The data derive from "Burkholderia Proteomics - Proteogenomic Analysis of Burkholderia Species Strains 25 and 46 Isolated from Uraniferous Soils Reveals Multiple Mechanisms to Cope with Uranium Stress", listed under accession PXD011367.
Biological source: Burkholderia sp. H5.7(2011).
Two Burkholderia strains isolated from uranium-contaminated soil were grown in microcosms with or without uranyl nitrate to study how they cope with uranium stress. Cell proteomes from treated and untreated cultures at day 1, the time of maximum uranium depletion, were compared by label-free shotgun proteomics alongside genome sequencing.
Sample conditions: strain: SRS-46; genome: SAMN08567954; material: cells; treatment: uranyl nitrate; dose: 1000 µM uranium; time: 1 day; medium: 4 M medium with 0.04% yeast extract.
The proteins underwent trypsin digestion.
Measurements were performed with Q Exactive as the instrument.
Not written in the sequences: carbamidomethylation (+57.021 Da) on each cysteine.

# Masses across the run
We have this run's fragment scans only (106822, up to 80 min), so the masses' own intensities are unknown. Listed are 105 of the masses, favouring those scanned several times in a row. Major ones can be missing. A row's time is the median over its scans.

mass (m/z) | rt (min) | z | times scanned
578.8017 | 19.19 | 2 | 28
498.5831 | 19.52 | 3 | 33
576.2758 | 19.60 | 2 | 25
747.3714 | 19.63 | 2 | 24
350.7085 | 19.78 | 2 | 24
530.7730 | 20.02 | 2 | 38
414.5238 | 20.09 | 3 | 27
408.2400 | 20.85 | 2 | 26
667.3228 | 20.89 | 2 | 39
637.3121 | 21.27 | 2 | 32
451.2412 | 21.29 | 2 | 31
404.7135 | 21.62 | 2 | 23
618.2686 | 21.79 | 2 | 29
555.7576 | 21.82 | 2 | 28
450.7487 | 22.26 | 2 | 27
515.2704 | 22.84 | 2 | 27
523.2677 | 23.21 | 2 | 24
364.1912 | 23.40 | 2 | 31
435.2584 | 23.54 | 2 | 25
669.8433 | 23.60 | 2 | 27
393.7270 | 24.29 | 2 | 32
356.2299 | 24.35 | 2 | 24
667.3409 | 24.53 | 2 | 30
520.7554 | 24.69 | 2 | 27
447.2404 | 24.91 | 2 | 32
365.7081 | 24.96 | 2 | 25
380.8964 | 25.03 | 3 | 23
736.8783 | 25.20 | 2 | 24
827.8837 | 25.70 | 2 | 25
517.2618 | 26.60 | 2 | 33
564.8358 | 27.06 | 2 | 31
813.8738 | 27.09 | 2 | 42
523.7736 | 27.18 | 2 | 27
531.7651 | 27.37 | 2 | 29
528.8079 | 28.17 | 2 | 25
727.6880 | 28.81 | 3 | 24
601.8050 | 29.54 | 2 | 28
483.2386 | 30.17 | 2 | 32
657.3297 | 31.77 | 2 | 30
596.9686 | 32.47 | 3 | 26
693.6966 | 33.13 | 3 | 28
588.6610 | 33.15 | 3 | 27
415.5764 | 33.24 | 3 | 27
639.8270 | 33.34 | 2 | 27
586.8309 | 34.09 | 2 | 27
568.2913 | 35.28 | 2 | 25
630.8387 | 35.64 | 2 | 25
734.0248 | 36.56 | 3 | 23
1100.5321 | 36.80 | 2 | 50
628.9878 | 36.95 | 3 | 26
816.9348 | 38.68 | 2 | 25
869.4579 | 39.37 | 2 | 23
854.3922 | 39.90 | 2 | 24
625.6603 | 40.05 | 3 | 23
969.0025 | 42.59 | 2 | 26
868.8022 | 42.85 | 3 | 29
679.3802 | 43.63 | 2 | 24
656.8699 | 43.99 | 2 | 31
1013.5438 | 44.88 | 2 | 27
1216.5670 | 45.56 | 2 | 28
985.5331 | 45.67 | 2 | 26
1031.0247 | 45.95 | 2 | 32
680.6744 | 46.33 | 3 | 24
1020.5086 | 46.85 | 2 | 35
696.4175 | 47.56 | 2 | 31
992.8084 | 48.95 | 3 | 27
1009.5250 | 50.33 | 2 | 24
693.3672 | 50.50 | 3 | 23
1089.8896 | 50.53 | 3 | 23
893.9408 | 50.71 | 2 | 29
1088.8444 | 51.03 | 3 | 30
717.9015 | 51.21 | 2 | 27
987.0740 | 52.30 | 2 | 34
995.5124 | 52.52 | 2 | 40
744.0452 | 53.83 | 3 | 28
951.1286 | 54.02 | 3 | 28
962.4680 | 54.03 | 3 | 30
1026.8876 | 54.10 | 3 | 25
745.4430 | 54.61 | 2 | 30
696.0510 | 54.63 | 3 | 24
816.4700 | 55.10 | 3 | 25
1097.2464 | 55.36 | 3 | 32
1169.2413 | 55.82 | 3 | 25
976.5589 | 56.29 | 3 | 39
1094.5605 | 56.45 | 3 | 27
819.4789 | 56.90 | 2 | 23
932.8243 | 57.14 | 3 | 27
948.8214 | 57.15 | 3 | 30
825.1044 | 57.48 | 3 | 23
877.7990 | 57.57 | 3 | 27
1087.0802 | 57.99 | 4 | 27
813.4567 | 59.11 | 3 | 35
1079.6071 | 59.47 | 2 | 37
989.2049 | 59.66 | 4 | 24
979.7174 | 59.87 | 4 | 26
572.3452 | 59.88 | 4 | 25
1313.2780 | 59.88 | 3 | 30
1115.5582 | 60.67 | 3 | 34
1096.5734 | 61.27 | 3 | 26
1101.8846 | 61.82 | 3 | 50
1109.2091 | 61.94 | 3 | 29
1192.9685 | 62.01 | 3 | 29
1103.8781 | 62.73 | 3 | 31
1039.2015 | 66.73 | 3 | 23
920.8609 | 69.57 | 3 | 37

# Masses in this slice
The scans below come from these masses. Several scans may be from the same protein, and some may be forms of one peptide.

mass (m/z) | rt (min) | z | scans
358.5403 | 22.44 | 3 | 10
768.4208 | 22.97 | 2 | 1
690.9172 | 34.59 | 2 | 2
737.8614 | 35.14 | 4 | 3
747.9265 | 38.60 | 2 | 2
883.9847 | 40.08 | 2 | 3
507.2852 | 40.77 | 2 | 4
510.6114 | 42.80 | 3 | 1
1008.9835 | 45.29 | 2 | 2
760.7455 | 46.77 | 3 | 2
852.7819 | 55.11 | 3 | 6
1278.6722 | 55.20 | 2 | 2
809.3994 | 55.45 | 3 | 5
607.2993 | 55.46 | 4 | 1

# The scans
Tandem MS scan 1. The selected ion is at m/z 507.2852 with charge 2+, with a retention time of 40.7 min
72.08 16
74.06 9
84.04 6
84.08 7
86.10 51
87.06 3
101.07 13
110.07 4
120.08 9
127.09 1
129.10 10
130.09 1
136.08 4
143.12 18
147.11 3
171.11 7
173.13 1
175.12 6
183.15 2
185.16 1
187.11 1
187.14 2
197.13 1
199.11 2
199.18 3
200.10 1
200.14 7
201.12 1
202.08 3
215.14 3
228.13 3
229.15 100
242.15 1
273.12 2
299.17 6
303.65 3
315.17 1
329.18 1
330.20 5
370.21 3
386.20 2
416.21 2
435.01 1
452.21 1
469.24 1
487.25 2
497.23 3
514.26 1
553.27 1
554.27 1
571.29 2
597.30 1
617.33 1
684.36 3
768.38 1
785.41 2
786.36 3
Candidate: GLQASNITPL (99%)
Source protein: Cold shock-like protein CspA (WK53_17835, A0AAW3N5I3, Burkholderia ubonensis)
Peaks accounted for: y2 +PL at 229.15, y3 +T at 330.20, b2 +GL at 171.11, b3 +Q at 299.17, b4 +A at 370.21, b6 +SN at 571.29, b7 +I at 684.36, b8 +T at 785.41, b6-H2O at 553.27, b6-NH3 at 554.27, b8-NH3 at 768.38, a2 at 143.12, IT-CO internal at 187.14, IT-H2O internal at 197.13, TP internal at 199.11, QA internal at 200.10, NI-CO internal at 200.14, SN internal at 202.08, IT internal at 215.14, NI internal at 228.13, LQ internal at 242.15, ASN internal at 273.12, SNI internal at 315.17, NIT internal at 329.18, ASNI internal at 386.20, SNIT internal at 416.21, Imm-T at 74.06, Imm-Q-NH3 at 84.04, Imm-L/I at 86.10, Imm-N at 87.06, Imm-Q at 101.07

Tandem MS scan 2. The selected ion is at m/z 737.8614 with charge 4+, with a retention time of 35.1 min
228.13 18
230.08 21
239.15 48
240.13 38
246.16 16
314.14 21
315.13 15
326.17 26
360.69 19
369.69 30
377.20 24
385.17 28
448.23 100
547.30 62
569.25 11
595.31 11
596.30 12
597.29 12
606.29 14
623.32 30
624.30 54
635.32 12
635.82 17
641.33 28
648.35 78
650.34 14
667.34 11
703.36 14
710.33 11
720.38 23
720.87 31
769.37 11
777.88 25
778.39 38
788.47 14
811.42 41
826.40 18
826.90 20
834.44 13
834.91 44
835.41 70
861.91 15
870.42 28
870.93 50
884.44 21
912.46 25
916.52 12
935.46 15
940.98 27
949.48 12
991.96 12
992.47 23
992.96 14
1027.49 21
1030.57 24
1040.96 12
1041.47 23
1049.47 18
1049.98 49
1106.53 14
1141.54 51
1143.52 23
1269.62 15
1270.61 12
Candidate: GFGFITPDKGGDDLFTHFSEIRGTGFK with an M+2 precursor (25%)
Source protein: Cold shock-like protein CspA (WK53_17835, A0AAW3N5I3, Burkholderia ubonensis), if the peptide is right
Peaks accounted for: y16^2 at 935.46, y18^2 +GG at 992.47, y23^2 at 1269.62, b6 at 623.32, b7 +P at 720.38, b8 +D at 835.41, b16^2 at 834.91, b21^2 at 1141.54, y6-NH3 at 648.35, y14-H2O^2 at 811.42, b16-NH3^2 at 826.40, GGD internal at 230.08, TPD internal at 314.14, b16-NH3^2 iso1 at 826.90

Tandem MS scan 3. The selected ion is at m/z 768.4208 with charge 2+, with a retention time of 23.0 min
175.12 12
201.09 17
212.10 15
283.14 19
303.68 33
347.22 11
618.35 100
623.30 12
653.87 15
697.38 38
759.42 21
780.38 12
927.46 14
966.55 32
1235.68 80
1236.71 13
Candidate: unassigned

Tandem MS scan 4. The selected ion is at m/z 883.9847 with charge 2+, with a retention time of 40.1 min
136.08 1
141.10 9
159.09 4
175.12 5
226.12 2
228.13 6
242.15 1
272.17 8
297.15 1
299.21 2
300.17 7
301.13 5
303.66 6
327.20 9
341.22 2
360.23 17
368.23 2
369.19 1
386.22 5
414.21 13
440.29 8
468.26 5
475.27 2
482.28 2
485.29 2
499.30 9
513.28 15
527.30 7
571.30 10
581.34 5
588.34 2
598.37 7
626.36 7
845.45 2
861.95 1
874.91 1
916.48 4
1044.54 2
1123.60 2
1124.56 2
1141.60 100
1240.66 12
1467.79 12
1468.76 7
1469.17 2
Candidate: IWGGLVPQAQEVD[Methyl]GKR (50%) or IWGGLVPQAQE[Methyl]VDGKR (30%)
Positional isomers that this scan does not fully resolve.
Source protein: phospholipase C (WS90_20935, A0A104A5M4, Burkholderia cepacia)
Peaks accounted for (best match): y1 +R at 175.12, y3 +GK at 360.23, y5 +VD[Methyl] at 588.34, y7 +QE at 845.45, y8 +A at 916.48, y9 +Q at 1044.54, y10 +P at 1141.60, y10^2 at 571.30, y11 +V at 1240.66, y14 +GGL at 1467.79, b2 +IW at 300.17, b4 +GG at 414.21, b5 +L at 527.30, b6 +V at 626.36, y10-H2O at 1123.60, y10-NH3 at 1124.56, a2 at 272.17, a4 at 386.22, a5 at 499.30, a6 at 598.37, PQ internal at 226.12, GGL internal at 228.13, PQA internal at 297.15, WGG internal at 301.13, GGLV internal at 327.20, Imm-W at 159.09

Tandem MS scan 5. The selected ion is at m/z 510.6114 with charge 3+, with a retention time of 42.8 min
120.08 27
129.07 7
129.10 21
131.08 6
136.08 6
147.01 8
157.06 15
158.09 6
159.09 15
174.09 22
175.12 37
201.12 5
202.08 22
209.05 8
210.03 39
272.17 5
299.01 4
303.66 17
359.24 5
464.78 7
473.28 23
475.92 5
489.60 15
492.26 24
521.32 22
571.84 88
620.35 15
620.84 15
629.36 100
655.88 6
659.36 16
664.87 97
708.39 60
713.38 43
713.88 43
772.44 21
Candidate: NSADTLRLWNLAR (99%)
Source protein: phospholipase C (WS90_20935, A0A104A5M4, Burkholderia cepacia)
Peaks accounted for: y1 +R at 175.12, y3 +LA at 359.24, y4 +N at 473.28, y5 +W at 659.36, y6 +L at 772.44, y7^2 +R at 464.78, y8^2 +L at 521.32, y9^2 +T at 571.84, y10^2 +D at 629.36, y11^2 +A at 664.87, y12^2 +S at 708.39, b2 +NS at 202.08, y1-NH3 at 158.09, y10-H2O^2 at 620.35, y10-NH3^2 at 620.84, a2 at 174.09, Imm-W at 159.09

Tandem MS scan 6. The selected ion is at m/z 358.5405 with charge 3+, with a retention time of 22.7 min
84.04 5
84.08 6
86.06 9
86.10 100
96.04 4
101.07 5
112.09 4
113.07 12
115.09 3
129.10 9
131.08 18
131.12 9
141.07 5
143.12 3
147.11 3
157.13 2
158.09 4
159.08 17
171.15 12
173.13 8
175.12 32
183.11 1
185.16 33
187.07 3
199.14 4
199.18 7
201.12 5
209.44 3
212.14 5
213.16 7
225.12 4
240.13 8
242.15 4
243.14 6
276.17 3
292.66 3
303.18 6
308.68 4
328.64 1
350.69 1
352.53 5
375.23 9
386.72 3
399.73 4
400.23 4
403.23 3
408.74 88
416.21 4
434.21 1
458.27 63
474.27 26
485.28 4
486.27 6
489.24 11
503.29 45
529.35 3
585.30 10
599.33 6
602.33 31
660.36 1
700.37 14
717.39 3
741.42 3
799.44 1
Candidate: unassigned

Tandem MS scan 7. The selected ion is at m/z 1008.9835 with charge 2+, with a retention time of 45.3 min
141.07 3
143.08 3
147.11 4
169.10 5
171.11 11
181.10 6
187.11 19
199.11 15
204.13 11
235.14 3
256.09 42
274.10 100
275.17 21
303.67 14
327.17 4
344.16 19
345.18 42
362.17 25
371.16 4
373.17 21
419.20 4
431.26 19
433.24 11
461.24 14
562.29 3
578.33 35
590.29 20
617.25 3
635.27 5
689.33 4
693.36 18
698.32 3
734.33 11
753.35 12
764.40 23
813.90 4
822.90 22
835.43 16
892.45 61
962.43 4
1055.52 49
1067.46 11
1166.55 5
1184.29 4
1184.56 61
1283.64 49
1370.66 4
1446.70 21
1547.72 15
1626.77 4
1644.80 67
Candidate: ASDVPTYVEYGAADFGVAGK (99%)
Source protein: ATP phosphoribosyltransferase (hisG, A0A108CPM5, Burkholderia ubonensis)
Peaks accounted for: y1 +K at 147.11, y2 +G at 204.13, y3 +A at 275.17, y5 +GV at 431.26, y6 +F at 578.33, y7 +D at 693.36, y8 +A at 764.40, y9 +A at 835.43, y10 +G at 892.45, y11 +Y at 1055.52, y12 +E at 1184.56, y13 +V at 1283.64, y14 +Y at 1446.70, y15 +T at 1547.72, y16 +P at 1644.80, y16^2 at 822.90, b3 +ASD at 274.10, b4 +V at 373.17, b7 +PTY at 734.33, y2-NH3 at 187.11, y12-H2O at 1166.55, y16-H2O at 1626.77, y16-H2O^2 at 813.90, b2-H2O at 141.07, b3-H2O at 256.09, a4 at 345.18, AA internal at 143.08, VA internal at 171.11, PT-H2O internal at 181.10, PT internal at 199.11, PTY-H2O internal at 344.16, PTY internal at 362.17, DFGV internal at 419.20, VPTY internal at 461.24, PTYVE internal at 590.29, PTYVEY internal at 753.35

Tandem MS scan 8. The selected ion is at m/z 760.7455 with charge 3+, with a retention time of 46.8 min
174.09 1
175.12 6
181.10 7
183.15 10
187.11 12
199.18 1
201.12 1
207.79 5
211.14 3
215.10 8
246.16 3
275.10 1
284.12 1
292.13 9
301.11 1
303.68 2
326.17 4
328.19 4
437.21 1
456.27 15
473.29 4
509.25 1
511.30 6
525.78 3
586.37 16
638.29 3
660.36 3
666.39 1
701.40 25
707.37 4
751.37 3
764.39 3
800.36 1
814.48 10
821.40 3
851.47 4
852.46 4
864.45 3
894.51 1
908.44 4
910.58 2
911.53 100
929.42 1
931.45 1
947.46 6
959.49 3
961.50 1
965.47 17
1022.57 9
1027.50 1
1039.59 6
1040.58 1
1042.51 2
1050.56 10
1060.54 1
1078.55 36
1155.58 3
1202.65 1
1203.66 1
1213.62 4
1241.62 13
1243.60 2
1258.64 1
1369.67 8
Candidate: DVLIEHGGSGLYQPIDLNIAR (90%)
Source protein: ATP phosphoribosyltransferase (hisG, A0A108CPM5, Burkholderia ubonensis)
Peaks accounted for: y1 +R at 175.12, y2 +A at 246.16, y4 +NI at 473.29, y5 +L at 586.37, y6 +D at 701.40, y7 +I at 814.48, y8 +P at 911.53, y8^2 at 456.27, y9 +Q at 1039.59, y10 +Y at 1202.65, b2 +DV at 215.10, b3 +L at 328.19, b6 +IEH at 707.37, b7 +G at 764.39, b8 +G at 821.40, b9 +S at 908.44, b10 +G at 965.47, b11 +L at 1078.55, b12 +Y at 1241.62, b13 +Q at 1369.67, b18^2 at 961.50, y8-NH3 at 894.51, y9-NH3 at 1022.57, y9-H2O^2 at 511.30, b10-H2O at 947.46, b11-H2O at 1060.54, a2 at 187.11, a11 at 1050.56, a12 at 1213.62, PI-CO internal at 183.15, PI internal at 211.14, YQ internal at 292.13, PID internal at 326.17, PIDLNI internal at 666.39, y10 iso1 at 1203.66

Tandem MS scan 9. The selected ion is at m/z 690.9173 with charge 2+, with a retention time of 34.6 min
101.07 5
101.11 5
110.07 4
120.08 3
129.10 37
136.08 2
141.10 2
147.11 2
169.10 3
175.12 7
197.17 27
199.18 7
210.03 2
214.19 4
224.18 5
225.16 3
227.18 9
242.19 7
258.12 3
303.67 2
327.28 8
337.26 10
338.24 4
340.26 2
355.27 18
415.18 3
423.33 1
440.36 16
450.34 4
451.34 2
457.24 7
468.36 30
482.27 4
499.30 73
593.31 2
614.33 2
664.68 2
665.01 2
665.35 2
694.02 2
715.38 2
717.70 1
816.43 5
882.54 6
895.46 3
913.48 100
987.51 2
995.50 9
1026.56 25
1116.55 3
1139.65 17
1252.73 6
Candidate: KLILPTTDPNLR (99%)
Source protein: ATP phosphoribosyltransferase (hisG, A0A108CPM5, Burkholderia ubonensis)
Peaks accounted for: y1 +R at 175.12, y4 +PNL at 499.30, y5 +D at 614.33, y6 +T at 715.38, y7 +T at 816.43, y8 +P at 913.48, y8^2 at 457.24, y9 +L at 1026.56, y10 +I at 1139.65, y11 +L at 1252.73, b2 +KL at 242.19, b3 +I at 355.27, b4 +L at 468.36, b8 at 882.54, y4-NH3 at 482.27, y8-H2O at 895.46, b2-H2O at 224.18, b2-NH3 at 225.16, b3-H2O at 337.26, b3-NH3 at 338.24, b4-H2O at 450.34, a1 at 101.11, a2 at 214.19, a3 at 327.28, a4 at 440.36, LI-CO internal at 199.18, LI internal at 227.18, LIL internal at 340.26, PTTD internal at 415.18

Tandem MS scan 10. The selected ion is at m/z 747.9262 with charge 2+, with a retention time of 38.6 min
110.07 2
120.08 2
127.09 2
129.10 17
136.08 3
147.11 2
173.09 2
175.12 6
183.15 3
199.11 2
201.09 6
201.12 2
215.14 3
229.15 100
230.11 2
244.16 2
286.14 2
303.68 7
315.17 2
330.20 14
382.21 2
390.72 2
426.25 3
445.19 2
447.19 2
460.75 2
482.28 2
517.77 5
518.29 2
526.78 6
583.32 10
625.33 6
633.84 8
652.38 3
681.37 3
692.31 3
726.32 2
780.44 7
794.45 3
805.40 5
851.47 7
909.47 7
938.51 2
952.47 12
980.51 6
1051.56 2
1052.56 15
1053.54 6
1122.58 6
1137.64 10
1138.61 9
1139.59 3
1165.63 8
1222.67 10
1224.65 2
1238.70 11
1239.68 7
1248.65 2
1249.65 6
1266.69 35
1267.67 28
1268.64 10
Against scan 1, this peptide measures about 481.28 Da heavier. Recurring here: scan 1's y2 and y3. Shifted by that mass: scan 1's b2 to 652.38 (b6 here), b3 to 780.44 (b7 here), b6 to 1052.56 (b10 here), b7 to 1165.63 (b11 here), b8 to 1266.69 (b12 here).
Candidate: [Carbamyl]-RGPKGLQASNITPL (70%) or RGPK[Carbamyl]GLQASNITPL (10%)
Positional isomers that this scan does not fully resolve.
Source protein: Cold shock-like protein CspA (WK53_17835, A0AAW3N5I3, Burkholderia ubonensis)
Peaks accounted for (best match): y2 +PL at 229.15, y3 +T at 330.20, y12 at 1238.70, b4 at 482.28, b6 +GL at 652.38, b7 +Q at 780.44, b7^2 at 390.72, b8 +A at 851.47, b8^2 at 426.25, b9 +S at 938.51, b10 +N at 1052.56, b10^2 at 526.78, b11 +I at 1165.63, b11^2 at 583.32, b12 +T at 1266.69, b12^2 at 633.84, b7-NH3^2 at 382.21, b9-H2O^2 at 460.75, b10-H2O^2 at 517.77, b12-NH3 at 1249.65, b12-NH3^2 at 625.33, a11 at 1137.64, TP internal at 199.11, IT internal at 215.14, SNI internal at 315.17

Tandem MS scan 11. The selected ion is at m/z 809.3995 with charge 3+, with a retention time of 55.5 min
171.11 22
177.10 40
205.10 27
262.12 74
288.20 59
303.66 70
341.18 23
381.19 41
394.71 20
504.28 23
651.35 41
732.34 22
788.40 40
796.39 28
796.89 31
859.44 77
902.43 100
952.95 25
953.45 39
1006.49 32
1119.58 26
Candidate: GFGFITPDKGGDDLFAHFSEIR (99%)
Source protein: a variant or close relative of Cold shock-like protein CspA (WK53_17835, A0AAW3N5I3, Burkholderia ubonensis)
Peaks accounted for: y2 +IR at 288.20, y4 +SE at 504.28, y5 +F at 651.35, y6 +H at 788.40, y6^2 at 394.71, y7 +A at 859.44, y8 +F at 1006.49, y9 +L at 1119.58, y13^2 at 732.34, y14^2 +K at 796.39, y16^2 +PD at 902.43, y17^2 +T at 952.95, b2 +GF at 205.10, b3 +G at 262.12, b18-NH3^2 at 953.45, a2 at 177.10, PDK internal at 341.18, y14^2 iso1 at 796.89

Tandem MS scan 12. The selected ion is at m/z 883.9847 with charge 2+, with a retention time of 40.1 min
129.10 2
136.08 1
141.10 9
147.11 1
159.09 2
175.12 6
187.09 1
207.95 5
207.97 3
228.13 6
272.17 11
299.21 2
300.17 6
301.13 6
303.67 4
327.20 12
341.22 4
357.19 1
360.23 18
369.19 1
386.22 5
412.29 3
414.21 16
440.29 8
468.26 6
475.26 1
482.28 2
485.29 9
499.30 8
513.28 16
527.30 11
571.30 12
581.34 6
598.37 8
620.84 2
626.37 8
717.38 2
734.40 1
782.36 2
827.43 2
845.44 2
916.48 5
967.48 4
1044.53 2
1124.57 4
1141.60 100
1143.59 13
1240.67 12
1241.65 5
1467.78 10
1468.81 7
Candidate: IWGGLVPQAQE[Methyl]VDGKR (80%) or IWGGLVPQAQEVD[Methyl]GKR (10%)
Positional isomers that this scan does not fully resolve.
Source protein: phospholipase C (WS90_20935, A0A104A5M4, Burkholderia cepacia)
Peaks accounted for (best match): y1 +R at 175.12, y3 +GK at 360.23, y4 +D at 475.26, y6 +E[Methyl]V at 717.38, y7 +Q at 845.44, y8 +A at 916.48, y9 +Q at 1044.53, y10 +P at 1141.60, y10^2 at 571.30, y11 +V at 1240.67, y11^2 at 620.84, y14 +GGL at 1467.78, y14^2 at 734.40, y15^2 +W at 827.43, b2 +IW at 300.17, b3 +G at 357.19, b4 +G at 414.21, b5 +L at 527.30, b6 +V at 626.37, y10-NH3 at 1124.57, a2 at 272.17, a4 at 386.22, a5 at 499.30, a6 at 598.37, GGL internal at 228.13, WGG internal at 301.13, GGLV internal at 327.20, Imm-W at 159.09

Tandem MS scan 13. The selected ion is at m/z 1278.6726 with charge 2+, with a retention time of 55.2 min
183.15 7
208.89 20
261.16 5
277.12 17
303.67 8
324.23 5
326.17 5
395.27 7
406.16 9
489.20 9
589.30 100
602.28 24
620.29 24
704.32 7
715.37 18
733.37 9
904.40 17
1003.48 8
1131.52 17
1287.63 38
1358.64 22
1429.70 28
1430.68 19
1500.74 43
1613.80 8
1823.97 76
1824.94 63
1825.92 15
Candidate: IFEETLPLLAAAGVQVAEDPETSR (99%)
Source protein: ATP phosphoribosyltransferase (hisG, A0A108CPM5, Burkholderia ubonensis)
Peaks accounted for: y5 at 589.30, y6 +D at 704.32, y8 +AE at 904.40, y9 +V at 1003.48, y10 +Q at 1131.52, y12 +GV at 1287.63, y13 +A at 1358.64, y14 +A at 1429.70, y15 +A at 1500.74, y16 +L at 1613.80, y18 +PL at 1823.97, b2 +IF at 261.16, b5 +EET at 620.29, b6 +L at 733.37, b5-H2O at 602.28, b6-H2O at 715.37, FE internal at 277.12, LPL internal at 324.23, PLLA internal at 395.27, FEE internal at 406.16

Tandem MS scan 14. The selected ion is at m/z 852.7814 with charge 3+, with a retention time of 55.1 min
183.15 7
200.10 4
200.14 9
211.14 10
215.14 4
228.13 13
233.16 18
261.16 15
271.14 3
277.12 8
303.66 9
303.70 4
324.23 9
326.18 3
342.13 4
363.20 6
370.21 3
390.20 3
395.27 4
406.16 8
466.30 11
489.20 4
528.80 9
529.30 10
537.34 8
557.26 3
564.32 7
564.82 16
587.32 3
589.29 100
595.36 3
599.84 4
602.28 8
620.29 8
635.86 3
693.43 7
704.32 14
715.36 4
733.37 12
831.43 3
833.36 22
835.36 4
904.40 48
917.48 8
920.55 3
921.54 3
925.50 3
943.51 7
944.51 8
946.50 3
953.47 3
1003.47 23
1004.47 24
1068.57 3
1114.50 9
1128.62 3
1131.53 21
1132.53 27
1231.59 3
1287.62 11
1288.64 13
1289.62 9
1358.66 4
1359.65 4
Same neutral mass as scan 13, at another charge and at about the same time. Shared peaks include scan 13's b6, y5, y6, y8, y9, y10, y12 and y13.
Candidate: IFEETLPLLAAAGVQVAEDPETSR (99%)
Source protein: ATP phosphoribosyltransferase (hisG, A0A108CPM5, Burkholderia ubonensis)
Peaks accounted for: y3 +TSR at 363.20, y5 +PE at 589.29, y6 +D at 704.32, y7 +E at 833.36, y8 +A at 904.40, y9 +V at 1003.47, y10 +Q at 1131.53, y12 +GV at 1287.62, y13 +A at 1358.66, y14^2 +A at 715.36, b2 +IF at 261.16, b3 +E at 390.20, b5 +ET at 620.29, b6 +L at 733.37, b8 +PL at 943.51, y10-NH3 at 1114.50, y10-H2O^2 at 557.26, b5-H2O at 602.28, b8-H2O at 925.50, a2 at 233.16, LP-CO internal at 183.15, AAG internal at 200.10, VQ-CO internal at 200.14, LP internal at 211.14, TL internal at 215.14, VQ internal at 228.13, AAAG internal at 271.14, FE internal at 277.12, LPL internal at 324.23, EDP internal at 342.13, PLLA internal at 395.27, FEE internal at 406.16, PLLAA internal at 466.30, PLLAAA internal at 537.34, b8 iso1 at 944.51, y9 iso1 at 1004.47, y10 iso1 at 1132.53

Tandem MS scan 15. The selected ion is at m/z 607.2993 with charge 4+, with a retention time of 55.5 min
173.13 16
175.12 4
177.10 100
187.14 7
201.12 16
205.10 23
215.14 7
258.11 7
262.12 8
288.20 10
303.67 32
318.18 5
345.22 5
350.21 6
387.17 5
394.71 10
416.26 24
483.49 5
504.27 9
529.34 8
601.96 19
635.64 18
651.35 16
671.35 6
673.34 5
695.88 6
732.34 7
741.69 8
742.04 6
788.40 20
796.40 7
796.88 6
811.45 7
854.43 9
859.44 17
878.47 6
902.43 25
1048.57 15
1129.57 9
The same neutral mass as scan 11, at another charge and at about the same time. Recurring here: that scan's y4, y5, y6, y6^2, y7, y13^2, y14^2 and y16^2.
Candidate: GFGFITPDKGGDDLFAHFSEIR (99%)
Source protein: a variant or close relative of Cold shock-like protein CspA (WK53_17835, A0AAW3N5I3, Burkholderia ubonensis)
Peaks accounted for: y1 +R at 175.12, y2 +I at 288.20, y4 +SE at 504.27, y5 +F at 651.35, y6 +H at 788.40, y6^2 at 394.71, y7 +A at 859.44, y13^2 at 732.34, y14^2 +K at 796.40, y16^2 +PD at 902.43, y16^3 at 601.96, y17^3 +T at 635.64, y18^3 +I at 673.34, b2 +GF at 205.10, b3 +G at 262.12, a2 at 177.10, IT-CO internal at 187.14, IT internal at 215.14, GFI internal at 318.18

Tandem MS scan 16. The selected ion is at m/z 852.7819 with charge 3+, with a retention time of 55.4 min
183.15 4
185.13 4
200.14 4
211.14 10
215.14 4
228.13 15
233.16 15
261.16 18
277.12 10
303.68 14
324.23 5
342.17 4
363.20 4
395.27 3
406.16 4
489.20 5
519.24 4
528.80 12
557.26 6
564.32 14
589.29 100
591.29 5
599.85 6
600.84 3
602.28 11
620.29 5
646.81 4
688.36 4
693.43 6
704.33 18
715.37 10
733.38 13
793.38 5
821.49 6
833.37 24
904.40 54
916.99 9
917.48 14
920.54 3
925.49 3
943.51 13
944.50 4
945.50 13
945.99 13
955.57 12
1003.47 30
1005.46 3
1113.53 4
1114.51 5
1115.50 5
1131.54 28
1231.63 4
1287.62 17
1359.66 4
The same precursor as scan 14 and at about the same time. The peaks in common include that scan's y3, y5, y6, y7, y8, y9, y10 and y12.
Candidate: IFEETLPLLAAAGVQVAEDPETSR (99%)
Source protein: ATP phosphoribosyltransferase (hisG, A0A108CPM5, Burkholderia ubonensis)
Peaks accounted for: y3 +TSR at 363.20, y5 +PE at 589.29, y6 +D at 704.33, y7 +E at 833.37, y8 +A at 904.40, y9 +V at 1003.47, y10 +Q at 1131.54, y12 +GV at 1287.62, b2 +IF at 261.16, b4 +EE at 519.24, b5 +T at 620.29, b6 +L at 733.38, b8 +PL at 943.51, y10-H2O at 1113.53, y10-NH3 at 1114.51, y10-H2O^2 at 557.26, b5-H2O at 602.28, b6-H2O at 715.37, b8-H2O at 925.49, a2 at 233.16, LP-CO internal at 183.15, LA internal at 185.13, VQ-CO internal at 200.14, LP internal at 211.14, TL internal at 215.14, VQ internal at 228.13, FE internal at 277.12, LPL internal at 324.23, PLLA internal at 395.27, FEE internal at 406.16

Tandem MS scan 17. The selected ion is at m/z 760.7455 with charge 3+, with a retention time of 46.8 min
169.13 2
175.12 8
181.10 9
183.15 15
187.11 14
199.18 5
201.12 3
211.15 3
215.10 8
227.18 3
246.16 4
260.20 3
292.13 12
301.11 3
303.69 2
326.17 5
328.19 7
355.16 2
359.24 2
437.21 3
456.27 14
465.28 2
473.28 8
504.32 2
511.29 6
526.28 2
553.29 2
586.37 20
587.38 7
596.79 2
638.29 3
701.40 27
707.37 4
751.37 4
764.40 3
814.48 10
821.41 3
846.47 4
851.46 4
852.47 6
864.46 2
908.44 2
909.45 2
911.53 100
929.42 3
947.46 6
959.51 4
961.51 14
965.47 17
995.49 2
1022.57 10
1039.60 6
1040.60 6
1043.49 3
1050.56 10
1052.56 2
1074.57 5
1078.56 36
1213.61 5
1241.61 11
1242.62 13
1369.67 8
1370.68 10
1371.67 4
Same precursor as scan 8 and at about the same time. Recurring here: that scan's y2, y4, y5, y6, y7, y8, y8^2 and y9.
Candidate: DVLIEHGGSGLYQPIDLNIAR (90%)
Source protein: ATP phosphoribosyltransferase (hisG, A0A108CPM5, Burkholderia ubonensis)
Peaks accounted for: y1 +R at 175.12, y2 +A at 246.16, y3 +I at 359.24, y4 +N at 473.28, y5 +L at 586.37, y6 +D at 701.40, y7 +I at 814.48, y8 +P at 911.53, y8^2 at 456.27, y9 +Q at 1039.60, b2 +DV at 215.10, b3 +L at 328.19, b6 +IEH at 707.37, b7 +G at 764.40, b8 +G at 821.41, b9 +S at 908.44, b10 +G at 965.47, b11 +L at 1078.56, b12 +Y at 1241.61, b13 +Q at 1369.67, y9-NH3 at 1022.57, y9-H2O^2 at 511.29, y20-NH3^2 at 1074.57, b10-H2O at 947.46, a2 at 187.11, a11 at 1050.56, PI-CO internal at 183.15, LI-CO internal at 199.18, PI internal at 211.15, LI internal at 227.18, YQ internal at 292.13, PID internal at 326.17, b9 iso1 at 909.45, y9 iso1 at 1040.60, b12 iso1 at 1242.62, b13 iso1 at 1370.68

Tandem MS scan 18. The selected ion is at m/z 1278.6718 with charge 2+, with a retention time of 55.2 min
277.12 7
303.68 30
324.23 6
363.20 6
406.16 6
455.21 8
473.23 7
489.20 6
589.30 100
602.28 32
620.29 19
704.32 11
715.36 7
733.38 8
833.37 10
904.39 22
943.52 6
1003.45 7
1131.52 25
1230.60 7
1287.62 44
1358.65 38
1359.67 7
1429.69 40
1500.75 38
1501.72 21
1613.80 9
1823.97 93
Same precursor as scan 13 and at about the same time. The peaks in common include that scan's y8, y10, y12, y13, y14, y15, y16 and y18.
Candidate: IFEETLPLLAAAGVQVAEDPETSR (99%)
Source protein: ATP phosphoribosyltransferase (hisG, A0A108CPM5, Burkholderia ubonensis)
Peaks accounted for: y3 +TSR at 363.20, y5 +PE at 589.30, y6 +D at 704.32, y7 +E at 833.37, y8 +A at 904.39, y10 +QV at 1131.52, y11 +V at 1230.60, y12 +G at 1287.62, y13 +A at 1358.65, y14 +A at 1429.69, y14^2 at 715.36, y15 +A at 1500.75, y16 +L at 1613.80, y18 +PL at 1823.97, b5 at 620.29, b6 +L at 733.38, b8 +PL at 943.52, b5-H2O at 602.28, FE internal at 277.12, LPL internal at 324.23, FEE internal at 406.16

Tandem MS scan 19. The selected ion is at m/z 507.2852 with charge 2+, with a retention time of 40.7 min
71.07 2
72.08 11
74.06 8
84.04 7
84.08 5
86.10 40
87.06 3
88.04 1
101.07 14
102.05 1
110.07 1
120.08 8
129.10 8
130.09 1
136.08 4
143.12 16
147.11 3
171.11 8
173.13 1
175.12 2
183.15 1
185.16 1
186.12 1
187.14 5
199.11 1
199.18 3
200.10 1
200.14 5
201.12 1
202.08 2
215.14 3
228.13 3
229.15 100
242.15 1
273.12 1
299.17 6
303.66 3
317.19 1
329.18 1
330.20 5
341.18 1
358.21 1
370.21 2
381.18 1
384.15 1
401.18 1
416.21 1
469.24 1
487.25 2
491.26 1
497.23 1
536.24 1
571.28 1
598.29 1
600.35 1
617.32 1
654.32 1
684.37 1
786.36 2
The same precursor as scan 1 and at about the same time. The peaks in common include scan 1's b2, b3, b4, b6, b7, y2 and y3.
Candidate: GLQASNITPL (99%)
Source protein: Cold shock-like protein CspA (WK53_17835, A0AAW3N5I3, Burkholderia ubonensis)
Peaks accounted for: y2 +PL at 229.15, y3 +T at 330.20, b2 +GL at 171.11, b3 +Q at 299.17, b4 +A at 370.21, b6 +SN at 571.28, b7 +I at 684.37, a2 at 143.12, IT-CO internal at 187.14, TP internal at 199.11, QA internal at 200.10, NI-CO internal at 200.14, SN internal at 202.08, IT internal at 215.14, NI internal at 228.13, LQ internal at 242.15, ASN internal at 273.12, NIT internal at 329.18, QASN internal at 401.18, SNIT internal at 416.21, Imm-T at 74.06, Imm-Q-NH3 at 84.04, Imm-L/I at 86.10, Imm-N at 87.06, Imm-Q at 101.07

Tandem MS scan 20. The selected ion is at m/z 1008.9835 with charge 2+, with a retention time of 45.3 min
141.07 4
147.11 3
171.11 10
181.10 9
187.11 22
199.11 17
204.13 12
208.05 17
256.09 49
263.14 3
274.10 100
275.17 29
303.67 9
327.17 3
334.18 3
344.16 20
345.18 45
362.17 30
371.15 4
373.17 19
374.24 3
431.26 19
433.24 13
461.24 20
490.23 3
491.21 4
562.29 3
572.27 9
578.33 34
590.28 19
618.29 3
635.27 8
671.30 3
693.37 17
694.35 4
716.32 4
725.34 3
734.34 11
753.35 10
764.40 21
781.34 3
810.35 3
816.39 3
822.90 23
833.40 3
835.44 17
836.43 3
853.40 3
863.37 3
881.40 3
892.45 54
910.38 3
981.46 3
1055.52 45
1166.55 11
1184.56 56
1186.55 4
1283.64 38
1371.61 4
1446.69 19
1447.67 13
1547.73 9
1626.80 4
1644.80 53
The same precursor as scan 7 and at about the same time. The peaks in common include scan 7's y10, y11, y12, y13, y14, y15, y16 and y16^2.
Candidate: ASDVPTYVEYGAADFGVAGK (99%)
Source protein: ATP phosphoribosyltransferase (hisG, A0A108CPM5, Burkholderia ubonensis)
Peaks accounted for: y1 +K at 147.11, y2 +G at 204.13, y3 +A at 275.17, y4 +V at 374.24, y5 +G at 431.26, y6 +F at 578.33, y7 +D at 693.37, y8 +A at 764.40, y9 +A at 835.44, y10 +G at 892.45, y11 +Y at 1055.52, y12 +E at 1184.56, y13 +V at 1283.64, y14 +Y at 1446.69, y15 +T at 1547.73, y16 +P at 1644.80, y16^2 at 822.90, b3 +ASD at 274.10, b4 +V at 373.17, b7 +PTY at 734.34, b8 +V at 833.40, y2-NH3 at 187.11, y12-H2O at 1166.55, y16-H2O at 1626.80, b2-H2O at 141.07, b3-H2O at 256.09, b7-H2O at 716.32, a4 at 345.18, VA internal at 171.11, PT-H2O internal at 181.10, PT internal at 199.11, YV internal at 263.14, PTY-H2O internal at 344.16, PTY internal at 362.17, VPTY internal at 461.24, PTYVE internal at 590.28, PTYVEY internal at 753.35

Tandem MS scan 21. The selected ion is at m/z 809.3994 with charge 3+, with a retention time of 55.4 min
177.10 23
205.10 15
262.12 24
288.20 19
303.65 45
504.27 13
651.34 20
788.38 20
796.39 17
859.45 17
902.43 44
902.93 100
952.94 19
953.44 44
Same precursor as scan 11 and at about the same time. Shared peaks include scan 11's b2, b3, y2, y4, y5, y7, y14^2 and y16^2.
Candidate: GFGFITPDKGGDDLFAHFSEIR (90%)
Source protein: a variant or close relative of Cold shock-like protein CspA (WK53_17835, A0AAW3N5I3, Burkholderia ubonensis)
Peaks accounted for: y2 +IR at 288.20, y4 +SE at 504.27, y5 +F at 651.34, y7 +AH at 859.45, y14^2 at 796.39, y16^2 +PD at 902.43, b2 +GF at 205.10, b3 +G at 262.12, b18-H2O^2 at 952.94, b18-NH3^2 at 953.44, a2 at 177.10

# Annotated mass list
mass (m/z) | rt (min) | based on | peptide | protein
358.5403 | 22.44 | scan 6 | not assigned | -
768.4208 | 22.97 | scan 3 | not assigned | -
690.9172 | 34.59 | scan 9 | KLILPTTDPNLR | hisG
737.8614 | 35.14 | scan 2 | GFGFITPDKGGDDLFTHFSEIRGTGFK with an M+2 precursor (only a guess) | Cold shock-like protein CspA (A0AAW3N5I3), if the peptide is right
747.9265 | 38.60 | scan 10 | [Carbamyl]-RGPKGLQASNITPL (site uncertain) | Cold shock-like protein CspA (A0AAW3N5I3)
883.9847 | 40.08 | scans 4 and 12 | IWGGLVPQAQE[Methyl]VDGKR (site uncertain) | phospholipase C (A0A104A5M4)
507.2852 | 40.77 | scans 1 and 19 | GLQASNITPL | Cold shock-like protein CspA (A0AAW3N5I3)
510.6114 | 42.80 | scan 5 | NSADTLRLWNLAR | phospholipase C (A0A104A5M4)
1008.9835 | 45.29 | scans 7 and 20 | ASDVPTYVEYGAADFGVAGK | hisG
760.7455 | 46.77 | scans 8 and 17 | DVLIEHGGSGLYQPIDLNIAR | hisG
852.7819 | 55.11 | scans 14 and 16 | IFEETLPLLAAAGVQVAEDPETSR | hisG
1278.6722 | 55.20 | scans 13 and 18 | IFEETLPLLAAAGVQVAEDPETSR | hisG
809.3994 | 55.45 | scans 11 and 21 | GFGFITPDKGGDDLFAHFSEIR | a variant or close relative of Cold shock-like protein CspA (A0AAW3N5I3)
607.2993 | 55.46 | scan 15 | GFGFITPDKGGDDLFAHFSEIR | a variant or close relative of Cold shock-like protein CspA (A0AAW3N5I3)

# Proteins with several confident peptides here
- Scans 1, 10, 11, 15, 19 and 21: 3 peptides of Cold shock-like protein CspA (WK53_17835, A0AAW3N5I3, Burkholderia ubonensis) or of its close relatives. Scan 2 may belong here too.
- Scans 4, 5 and 12: 2 peptides of phospholipase C (WS90_20935, A0A104A5M4, Burkholderia cepacia). These scans cover residues 112-127 and 197-209 of its 554 residues.
- Scans 7, 8, 9, 13, 14, 16, 17, 18 and 20: 4 peptides of ATP phosphoribosyltransferase (hisG, A0A108CPM5, Burkholderia ubonensis). These scans cover residues 14-49 and 55-95 of its 217 residues.